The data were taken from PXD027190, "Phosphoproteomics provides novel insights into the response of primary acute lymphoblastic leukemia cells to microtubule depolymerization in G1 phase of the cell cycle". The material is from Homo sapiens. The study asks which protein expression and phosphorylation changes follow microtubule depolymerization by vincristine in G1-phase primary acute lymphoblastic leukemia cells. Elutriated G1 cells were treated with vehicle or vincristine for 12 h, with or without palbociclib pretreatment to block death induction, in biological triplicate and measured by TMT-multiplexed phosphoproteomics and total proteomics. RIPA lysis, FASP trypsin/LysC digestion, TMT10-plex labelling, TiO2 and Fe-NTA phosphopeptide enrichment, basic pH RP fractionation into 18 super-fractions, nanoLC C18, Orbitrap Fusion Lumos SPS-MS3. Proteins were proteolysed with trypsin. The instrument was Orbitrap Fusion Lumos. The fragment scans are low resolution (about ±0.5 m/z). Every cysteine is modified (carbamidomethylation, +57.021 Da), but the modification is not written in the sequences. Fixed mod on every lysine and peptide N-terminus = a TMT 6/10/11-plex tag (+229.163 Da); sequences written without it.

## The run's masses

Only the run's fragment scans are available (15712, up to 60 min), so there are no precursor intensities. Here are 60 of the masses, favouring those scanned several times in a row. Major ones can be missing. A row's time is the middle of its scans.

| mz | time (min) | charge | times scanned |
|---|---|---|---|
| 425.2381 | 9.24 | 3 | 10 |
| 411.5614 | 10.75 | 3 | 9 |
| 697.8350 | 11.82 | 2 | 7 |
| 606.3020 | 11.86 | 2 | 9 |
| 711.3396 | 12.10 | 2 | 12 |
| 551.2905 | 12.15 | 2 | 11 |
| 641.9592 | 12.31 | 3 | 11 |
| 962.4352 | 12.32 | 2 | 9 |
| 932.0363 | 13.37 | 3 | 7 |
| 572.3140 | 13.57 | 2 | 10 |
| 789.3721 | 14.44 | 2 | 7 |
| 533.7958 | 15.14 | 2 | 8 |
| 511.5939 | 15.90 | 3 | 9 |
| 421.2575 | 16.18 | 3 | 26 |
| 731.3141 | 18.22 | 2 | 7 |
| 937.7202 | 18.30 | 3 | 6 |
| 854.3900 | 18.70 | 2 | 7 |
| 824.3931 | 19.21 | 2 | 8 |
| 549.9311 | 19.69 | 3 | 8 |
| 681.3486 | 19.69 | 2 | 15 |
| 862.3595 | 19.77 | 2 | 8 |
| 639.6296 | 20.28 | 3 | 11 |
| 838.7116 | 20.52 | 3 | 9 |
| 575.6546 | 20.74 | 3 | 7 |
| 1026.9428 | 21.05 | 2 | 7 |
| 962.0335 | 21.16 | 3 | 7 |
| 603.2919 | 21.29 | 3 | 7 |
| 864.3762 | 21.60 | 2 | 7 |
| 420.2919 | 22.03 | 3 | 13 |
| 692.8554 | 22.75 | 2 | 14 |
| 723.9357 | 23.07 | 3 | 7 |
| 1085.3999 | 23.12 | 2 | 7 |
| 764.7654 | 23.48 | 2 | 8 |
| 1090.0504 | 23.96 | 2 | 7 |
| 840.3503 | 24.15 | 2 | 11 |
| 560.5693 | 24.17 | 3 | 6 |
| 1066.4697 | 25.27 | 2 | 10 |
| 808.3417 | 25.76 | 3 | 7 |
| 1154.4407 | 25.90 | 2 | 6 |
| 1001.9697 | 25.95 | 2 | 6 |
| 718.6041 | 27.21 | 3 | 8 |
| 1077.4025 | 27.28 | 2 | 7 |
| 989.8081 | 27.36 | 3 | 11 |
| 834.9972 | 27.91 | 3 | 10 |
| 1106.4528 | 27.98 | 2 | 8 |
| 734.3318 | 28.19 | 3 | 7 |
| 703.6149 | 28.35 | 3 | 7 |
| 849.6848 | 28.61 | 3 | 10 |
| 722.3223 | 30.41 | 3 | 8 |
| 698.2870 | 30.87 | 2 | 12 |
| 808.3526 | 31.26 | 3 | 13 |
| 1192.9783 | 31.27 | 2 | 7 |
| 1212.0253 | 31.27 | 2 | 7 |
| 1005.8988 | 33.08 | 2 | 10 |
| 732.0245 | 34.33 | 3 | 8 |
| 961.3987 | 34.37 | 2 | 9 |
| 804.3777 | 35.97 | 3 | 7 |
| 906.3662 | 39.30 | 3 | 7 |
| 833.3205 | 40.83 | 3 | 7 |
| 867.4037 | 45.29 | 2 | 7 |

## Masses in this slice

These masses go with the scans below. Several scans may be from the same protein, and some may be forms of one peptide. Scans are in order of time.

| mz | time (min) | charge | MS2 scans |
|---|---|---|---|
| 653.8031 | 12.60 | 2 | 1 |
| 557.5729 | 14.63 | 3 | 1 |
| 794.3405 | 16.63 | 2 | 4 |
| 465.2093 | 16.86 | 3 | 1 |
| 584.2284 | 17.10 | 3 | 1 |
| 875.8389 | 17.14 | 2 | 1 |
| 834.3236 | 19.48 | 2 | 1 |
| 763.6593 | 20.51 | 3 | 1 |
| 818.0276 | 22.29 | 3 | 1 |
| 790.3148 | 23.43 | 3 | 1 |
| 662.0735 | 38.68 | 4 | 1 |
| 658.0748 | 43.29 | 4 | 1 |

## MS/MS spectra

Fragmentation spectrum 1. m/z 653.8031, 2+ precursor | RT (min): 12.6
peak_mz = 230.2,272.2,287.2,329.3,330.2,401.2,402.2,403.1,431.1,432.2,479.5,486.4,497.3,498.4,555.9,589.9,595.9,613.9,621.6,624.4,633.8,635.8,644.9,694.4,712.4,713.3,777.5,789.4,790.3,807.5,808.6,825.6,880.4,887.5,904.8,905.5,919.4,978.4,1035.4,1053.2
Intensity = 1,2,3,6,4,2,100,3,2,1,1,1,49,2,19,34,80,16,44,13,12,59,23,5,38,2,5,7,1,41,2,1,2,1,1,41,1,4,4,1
Identified fragments: y2 (272.2); y3 (329.3); y5 (497.3); y9 (905.5); b1 (287.2); b2 (402.2); b8 (978.4); b9 (1035.4); y9-H3PO4 (807.5); b6-H3PO4 (712.4); b8-H3PO4 (880.4); parent-H2O++ (644.9); b2 M+1 (403.1); y5 M+1 (498.4); b6-H3PO4 M+1 (713.3); y9-H3PO4 M+1 (808.6)
Candidates, best first:
  GDPGSS[Phospho]PAGPR, probability 90%
  GDPGS[Phospho]SPAGPR, probability 10%
These differ only in where the modification sits.

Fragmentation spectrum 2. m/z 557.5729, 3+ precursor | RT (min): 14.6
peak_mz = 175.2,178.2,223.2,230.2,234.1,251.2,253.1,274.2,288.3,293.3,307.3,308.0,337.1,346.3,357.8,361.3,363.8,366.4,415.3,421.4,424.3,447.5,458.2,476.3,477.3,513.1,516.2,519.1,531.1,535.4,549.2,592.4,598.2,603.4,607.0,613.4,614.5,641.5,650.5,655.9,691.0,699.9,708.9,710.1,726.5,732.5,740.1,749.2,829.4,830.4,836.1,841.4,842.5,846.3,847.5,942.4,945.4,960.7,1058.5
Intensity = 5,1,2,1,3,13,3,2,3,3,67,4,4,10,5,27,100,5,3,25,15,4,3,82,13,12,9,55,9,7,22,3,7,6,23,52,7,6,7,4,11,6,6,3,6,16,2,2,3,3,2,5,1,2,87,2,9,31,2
Identified fragments: y1 (175.2); y2 (274.2); y3 (361.3); y4 (476.3); y5 (613.4); y5++ (307.3); y6 (726.5); y6++ (363.8); y7 (841.4); y7++ (421.4); y11++ (641.5); b6 (945.4); b7 (1058.5); b9++ (655.9); y4-H2O (458.2); y11-H3PO4++ (592.4); b3-H3PO4 (516.2); b4-H3PO4 (603.4); b5-H3PO4 (732.5); b6-H3PO4++ (424.3); b8-H3PO4++ (549.2); b9-H3PO4++ (607.0); b10-H3PO4++ (650.5); b11-H3PO4++ (699.9); y4 M+1 (477.3); y5 M+1 (614.5); y7 M+1 (842.5)
Candidates, best first:
  CGS[Phospho]SEDLHDSVR, probability 80%
  CGSS[Phospho]EDLHDSVR, probability 20%
These differ only in where the modification sits.

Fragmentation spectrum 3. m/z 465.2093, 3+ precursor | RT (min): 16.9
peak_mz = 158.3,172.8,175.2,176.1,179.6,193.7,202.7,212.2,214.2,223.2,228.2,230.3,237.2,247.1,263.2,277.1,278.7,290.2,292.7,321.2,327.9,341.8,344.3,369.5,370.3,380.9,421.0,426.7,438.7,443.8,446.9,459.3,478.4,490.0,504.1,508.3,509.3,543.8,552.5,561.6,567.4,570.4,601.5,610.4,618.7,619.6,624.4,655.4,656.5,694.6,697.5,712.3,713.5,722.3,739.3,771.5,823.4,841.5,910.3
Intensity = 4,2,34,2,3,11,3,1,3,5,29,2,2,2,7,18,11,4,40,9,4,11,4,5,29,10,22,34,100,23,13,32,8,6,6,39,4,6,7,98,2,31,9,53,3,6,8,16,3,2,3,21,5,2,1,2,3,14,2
Identified fragments: y1 (175.2); y2 (290.2); y4 (508.3); y5 (655.4); y6 (712.3); y7 (841.5); b1++ (193.7); b2++ (277.1); b3++ (341.8); b4 (739.3); b4++ (370.3); b5++ (443.8); b8++ (610.4); y7-H2O (823.4); y8-H3PO4 (910.3); b2-H3PO4++ (228.2); b3-H3PO4++ (292.7); b4-NH3 (722.3); b4-H3PO4++ (321.2); b6-H3PO4++ (438.7); b6-H2O++ (478.4); b7-H3PO4++ (504.1); b8-H3PO4++ (561.6); b8-H2O++ (601.5); y7++ or y3 (421.0); parent-H2O+++ (459.3); y4 M+1 (509.3); y5 M+1 (656.5); y6 M+1 (713.5)
Candidates, best first:
  RS[Phospho]EGFSMDR, probability 99%

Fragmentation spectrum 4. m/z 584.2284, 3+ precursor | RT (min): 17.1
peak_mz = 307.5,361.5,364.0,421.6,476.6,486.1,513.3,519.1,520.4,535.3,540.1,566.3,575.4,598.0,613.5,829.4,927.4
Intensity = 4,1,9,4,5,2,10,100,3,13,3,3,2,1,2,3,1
Identified fragments: y3 (361.5); y5 (613.5); y5++ (307.5); y6++ (364.0); y7++ (421.6); y8++ (486.1); b6++ (513.3); y9-H3PO4++ (520.4); b6-H3PO4 (927.4)
Candidates, best first:
  CGS[Phospho]S[Phospho]EDLHDSVR, probability 90%

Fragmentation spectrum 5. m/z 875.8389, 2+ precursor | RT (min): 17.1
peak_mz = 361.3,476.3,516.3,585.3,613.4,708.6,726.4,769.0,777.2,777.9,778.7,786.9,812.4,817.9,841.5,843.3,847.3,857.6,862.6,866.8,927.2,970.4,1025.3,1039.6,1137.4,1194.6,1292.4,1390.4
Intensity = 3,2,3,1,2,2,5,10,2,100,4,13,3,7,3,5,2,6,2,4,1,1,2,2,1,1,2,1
Identified fragments: y3 (361.3); y4 (476.3); y5 (613.4); y6 (726.4); y7 (841.5); b6 (1025.3); y9-H3PO4 (1039.6); b3-H3PO4 (516.3); b5-H3PO4 (812.4); b9-H3PO4 (1292.4); parent-H2O++ (866.8)
Candidates, best first:
  CGS[Phospho]S[Phospho]EDLHDSVR, probability 90%

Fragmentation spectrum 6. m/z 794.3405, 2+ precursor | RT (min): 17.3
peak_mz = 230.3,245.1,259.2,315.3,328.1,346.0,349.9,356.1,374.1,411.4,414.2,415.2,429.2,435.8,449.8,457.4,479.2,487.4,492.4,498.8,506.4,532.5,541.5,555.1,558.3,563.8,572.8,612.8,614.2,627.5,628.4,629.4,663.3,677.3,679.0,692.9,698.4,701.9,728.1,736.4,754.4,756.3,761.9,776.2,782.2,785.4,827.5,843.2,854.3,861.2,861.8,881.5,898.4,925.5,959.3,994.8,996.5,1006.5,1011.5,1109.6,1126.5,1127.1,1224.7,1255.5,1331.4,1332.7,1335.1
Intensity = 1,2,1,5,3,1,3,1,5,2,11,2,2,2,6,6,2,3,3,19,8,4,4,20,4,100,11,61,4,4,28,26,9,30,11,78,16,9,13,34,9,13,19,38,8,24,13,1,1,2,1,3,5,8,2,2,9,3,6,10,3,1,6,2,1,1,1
Identified fragments: y4 (479.2); y6 (663.3); y8 (959.3); b2 (457.4); b6 (925.5); b7 (996.5); b7++ (498.8); b8 (1109.6); b9 (1224.7); b9++ (612.8); b10++ (677.3); b5-H3PO4 (698.4); b6-H3PO4 (827.5); b6-H3PO4++ (414.2); b7-H3PO4 (898.4); b7-H3PO4++ (449.8); b8-H3PO4 (1011.5); b8-H3PO4++ (506.4); b9-H3PO4 (1126.5); b9-H3PO4++ (563.8); b10-H3PO4 (1255.5); b10-H3PO4++ (628.4); b11-H3PO4++ (692.9); a2 (429.2); parent-H2O++ (785.4)
Candidates, best first:
  ARGDS[Phospho]EALDEES, probability 99%

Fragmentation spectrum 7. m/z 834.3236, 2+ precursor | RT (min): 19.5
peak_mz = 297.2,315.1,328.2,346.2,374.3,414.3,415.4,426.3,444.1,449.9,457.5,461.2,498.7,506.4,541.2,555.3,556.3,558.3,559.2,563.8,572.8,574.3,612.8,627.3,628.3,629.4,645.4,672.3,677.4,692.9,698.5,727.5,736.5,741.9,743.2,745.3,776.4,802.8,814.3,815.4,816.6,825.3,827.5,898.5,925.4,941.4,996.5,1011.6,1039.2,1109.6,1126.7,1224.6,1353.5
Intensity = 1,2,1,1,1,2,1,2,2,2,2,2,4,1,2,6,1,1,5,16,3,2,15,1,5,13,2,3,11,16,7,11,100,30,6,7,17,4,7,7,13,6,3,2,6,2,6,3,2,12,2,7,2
Compared with scan 6, this peptide measures about 79.97 Da heavier. The peaks in common include scan 6's b2, b6, b7, b8, b9, b9++ and b10++. Moved by the same mass: scan 6's y4 to 559.2, y6 to 743.2.
Identified fragments: y2 (315.1); y4 (559.2); y5 (672.3); y6 (743.2); b2 (457.5); b4 (629.4); b6 (925.4); b7 (996.5); b8 (1109.6); b8++ (555.3); b9 (1224.6); b9++ (612.8); b10++ (677.4); b11++ (741.9); y3-H3PO4 (346.2); y4-H3PO4 (461.2); y5-H3PO4 (574.3); y6-H3PO4 (645.4); y8-H3PO4 (941.4); b5-H3PO4 (698.5); b6-H3PO4 (827.5); b6-H3PO4++ (414.3); b7-H3PO4 (898.5); b8-H3PO4 (1011.6); b9-H3PO4 (1126.7); b9-H3PO4++ (563.8); b10-H3PO4++ (628.3); b11-H3PO4++ (692.9); parent-H2O++ (825.3)
Candidates, best first:
  ARGDS[Phospho]EALDEES[Phospho], probability 99%

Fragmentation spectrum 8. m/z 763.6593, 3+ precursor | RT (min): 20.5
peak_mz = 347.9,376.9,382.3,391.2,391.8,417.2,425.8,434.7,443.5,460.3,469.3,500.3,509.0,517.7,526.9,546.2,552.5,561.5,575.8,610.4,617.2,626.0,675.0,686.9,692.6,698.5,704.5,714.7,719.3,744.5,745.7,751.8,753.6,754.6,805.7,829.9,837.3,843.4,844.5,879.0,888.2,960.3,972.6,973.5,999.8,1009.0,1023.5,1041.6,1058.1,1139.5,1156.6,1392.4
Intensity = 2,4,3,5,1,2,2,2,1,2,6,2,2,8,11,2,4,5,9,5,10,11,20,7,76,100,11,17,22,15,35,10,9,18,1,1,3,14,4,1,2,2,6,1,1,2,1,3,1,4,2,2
Identified fragments: y3 (417.2); y5 (617.2); y7 (843.4); y8 (972.6); y9 (1139.5); b9++ (575.8); b13++ (837.3); y9-H3PO4 (1041.6); y10-H3PO4 (1156.6); b6-H3PO4++ (382.3); b8-H3PO4++ (469.3); b9-H3PO4++ (526.9); b10-H3PO4++ (610.4); b11-H3PO4++ (675.0); b17-H3PO4++ (1009.0); y12++ or b11-H2O++ (714.7); y8 M+1 (973.5)
Candidates, best first:
  GRGPPS[Phospho]SSDS[Phospho]EPEAELER, probability 40%
  GRGPPSSS[Phospho]DS[Phospho]EPEAELER, probability 30%
  GRGPPSS[Phospho]SDS[Phospho]EPEAELER, probability 25%
These differ only in where the modification sits.

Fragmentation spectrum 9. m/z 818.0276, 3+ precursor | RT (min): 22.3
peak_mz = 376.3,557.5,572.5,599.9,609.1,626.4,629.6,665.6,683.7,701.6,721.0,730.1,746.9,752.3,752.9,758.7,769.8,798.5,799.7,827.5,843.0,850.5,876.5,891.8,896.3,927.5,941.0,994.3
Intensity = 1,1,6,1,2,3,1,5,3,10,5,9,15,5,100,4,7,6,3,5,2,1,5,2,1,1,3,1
Identified fragments: y3 (572.5); y4 (701.6); y8++ (609.1); y9++ (665.6); y10++ (730.1); b8 (994.3); b14++ (876.5); y5-H2O (798.5); y10-H2O++ (721.0); b8-H3PO4 (896.3); b13-H3PO4++ (769.8); b14-H3PO4++ (827.5); y5-H2O M+1 (799.7)
Candidates, best first:
  GSGGS[Phospho]S[Phospho]GDELREDDEPVK, probability 45%
  GS[Phospho]GGSS[Phospho]GDELREDDEPVK, probability 40%
These differ only in where the modification sits.

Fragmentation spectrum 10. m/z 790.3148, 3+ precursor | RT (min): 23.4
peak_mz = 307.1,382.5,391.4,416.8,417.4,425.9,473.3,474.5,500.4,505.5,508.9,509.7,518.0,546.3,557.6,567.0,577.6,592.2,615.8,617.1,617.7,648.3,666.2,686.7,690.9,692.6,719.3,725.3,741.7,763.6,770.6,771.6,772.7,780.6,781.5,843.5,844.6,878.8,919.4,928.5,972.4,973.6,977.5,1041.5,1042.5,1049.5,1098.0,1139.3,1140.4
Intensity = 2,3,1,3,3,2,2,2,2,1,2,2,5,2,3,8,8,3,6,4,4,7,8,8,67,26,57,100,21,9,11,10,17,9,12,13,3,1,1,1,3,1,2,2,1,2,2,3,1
Identified fragments: y3 (417.4); y4 (546.3); y7 (843.5); y8 (972.4); y9 (1139.3); b6 (781.5); b9++ (615.8); y9-H3PO4 (1041.5); b9-H3PO4++ (567.0); b12-H3PO4++ or b11++ (763.6); y7 M+1 (844.6); y8 M+1 (973.6); y9-H3PO4 M+1 (1042.5); y9 M+1 (1140.4)
Candidates, best first:
  GRGPPSS[Phospho]S[Phospho]DS[Phospho]EPEAELER, probability 70%
  GRGPPS[Phospho]SS[Phospho]DS[Phospho]EPEAELER, probability 15%
  GRGPPS[Phospho]S[Phospho]SDS[Phospho]EPEAELER, probability 10%
These differ only in where the modification sits.

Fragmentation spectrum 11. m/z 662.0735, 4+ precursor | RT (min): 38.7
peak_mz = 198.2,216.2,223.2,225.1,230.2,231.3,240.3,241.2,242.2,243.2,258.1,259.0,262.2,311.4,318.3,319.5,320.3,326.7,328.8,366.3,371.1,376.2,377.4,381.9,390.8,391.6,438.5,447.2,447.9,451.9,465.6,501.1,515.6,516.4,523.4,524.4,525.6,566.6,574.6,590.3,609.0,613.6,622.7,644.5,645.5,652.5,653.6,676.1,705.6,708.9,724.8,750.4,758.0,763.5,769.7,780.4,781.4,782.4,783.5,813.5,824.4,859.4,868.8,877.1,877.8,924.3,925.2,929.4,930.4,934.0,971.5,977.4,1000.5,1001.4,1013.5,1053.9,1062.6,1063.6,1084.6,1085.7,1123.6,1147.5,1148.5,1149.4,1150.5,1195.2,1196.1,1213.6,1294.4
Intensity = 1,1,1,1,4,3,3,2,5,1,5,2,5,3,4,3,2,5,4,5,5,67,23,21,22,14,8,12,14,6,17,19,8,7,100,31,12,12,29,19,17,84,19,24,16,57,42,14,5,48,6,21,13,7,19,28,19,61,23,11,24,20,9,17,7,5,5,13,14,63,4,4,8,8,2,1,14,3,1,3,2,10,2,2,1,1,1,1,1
Identified fragments: y1 (376.2); y2 (523.4); y2++ (262.2); y3 (652.5); y3++ (326.7); y4 (780.4); y4++ (390.8); y5++ (447.2); b5 (782.4); b6 (929.4); b7 (1000.5); b8 (1147.5); b10++ (705.6); b11++ (769.7); b13++ (877.1); y4-NH3 (763.5); y1 M+1 (377.4); y2 M+1 (524.4); b5 M+1 (783.5); b8 M+1 (1148.5)
Candidates, best first:
  ATS[Phospho]NVFAM[Oxidation]FDQSQIQEFK, probability 75%
  AT[Phospho]SNVFAM[Oxidation]FDQSQIQEFK, probability 20%
These differ only in where the modification sits.

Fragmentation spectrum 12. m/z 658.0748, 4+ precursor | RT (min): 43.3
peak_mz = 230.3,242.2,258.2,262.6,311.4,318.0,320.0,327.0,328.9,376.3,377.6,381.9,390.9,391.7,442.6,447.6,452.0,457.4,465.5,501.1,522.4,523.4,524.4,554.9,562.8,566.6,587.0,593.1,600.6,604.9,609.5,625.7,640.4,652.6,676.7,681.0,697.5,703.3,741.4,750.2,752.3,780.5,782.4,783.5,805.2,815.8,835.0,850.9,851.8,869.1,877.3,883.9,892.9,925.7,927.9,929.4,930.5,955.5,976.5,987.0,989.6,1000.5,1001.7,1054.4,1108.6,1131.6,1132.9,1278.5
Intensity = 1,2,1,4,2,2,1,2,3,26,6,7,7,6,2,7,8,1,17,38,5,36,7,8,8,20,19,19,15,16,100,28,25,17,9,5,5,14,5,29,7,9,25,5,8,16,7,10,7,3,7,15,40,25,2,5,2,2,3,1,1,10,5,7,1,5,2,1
Identified fragments: y1 (376.3); y2 (523.4); y3 (652.6); y3++ (327.0); y4 (780.5); y4++ (390.9); y5++ (447.6); y7++ (554.9); y9++ (676.7); y10++ (750.2); y11++ (815.8); y12++ (850.9); b5 (782.4); b6 (929.4); b6++ (465.5); b7 (1000.5); b7++ (501.1); b8 (1131.6); b8++ (566.6); b10++ (697.5); b13++ (869.1); b14++ (925.7); b7-H3PO4++ (452.0); b11-H2O++ (752.3); y2 M+1 (524.4); b5 M+1 (783.5); b6 M+1 (930.5)
Candidates, best first:
  ATS[Phospho]NVFAMFDQSQIQEFK, probability 75%
  AT[Phospho]SNVFAMFDQSQIQEFK, probability 20%
These differ only in where the modification sits.

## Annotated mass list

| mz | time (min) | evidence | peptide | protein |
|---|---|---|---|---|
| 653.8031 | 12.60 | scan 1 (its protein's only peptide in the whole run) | GDPGSS[Phospho]PAGPR (site uncertain) | CALCOCO1 (rests on one peptide) |
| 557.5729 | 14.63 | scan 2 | CGS[Phospho]SEDLHDSVR (site uncertain) | HDGFL2 |
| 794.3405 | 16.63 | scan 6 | ARGDS[Phospho]EALDEES | HDGFL2 |
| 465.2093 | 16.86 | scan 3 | RS[Phospho]EGFSMDR | HDGFL2 |
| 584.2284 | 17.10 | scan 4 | CGS[Phospho]S[Phospho]EDLHDSVR | HDGFL2 |
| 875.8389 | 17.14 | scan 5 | CGS[Phospho]S[Phospho]EDLHDSVR | HDGFL2 |
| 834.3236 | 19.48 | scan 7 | ARGDS[Phospho]EALDEES[Phospho] | HDGFL2 |
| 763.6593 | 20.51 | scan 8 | GRGPPS[Phospho]SSDS[Phospho]EPEAELER (site uncertain) | HDGFL2 |
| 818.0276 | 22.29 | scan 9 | GSGGS[Phospho]S[Phospho]GDELREDDEPVK (site uncertain) | HDGFL2 |
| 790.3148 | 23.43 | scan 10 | GRGPPSS[Phospho]S[Phospho]DS[Phospho]EPEAELER (site uncertain) | HDGFL2 |
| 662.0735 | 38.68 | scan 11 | ATS[Phospho]NVFAM[Oxidation]FDQSQIQEFK (site uncertain) | MYL12A (or a close relative) |
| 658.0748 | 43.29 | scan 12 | ATS[Phospho]NVFAMFDQSQIQEFK (site uncertain) | MYL12A (or a close relative) |

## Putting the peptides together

- Scans 2, 3, 4, 5, 6, 7, 8, 9 and 10: 5 peptides of Hepatoma-derived growth factor-related protein 2 (HDGFL2, Q7Z4V5). These scans cover residues 365-382, 390-407, 453-461, 631-642 and 660-671 of its 671 residues.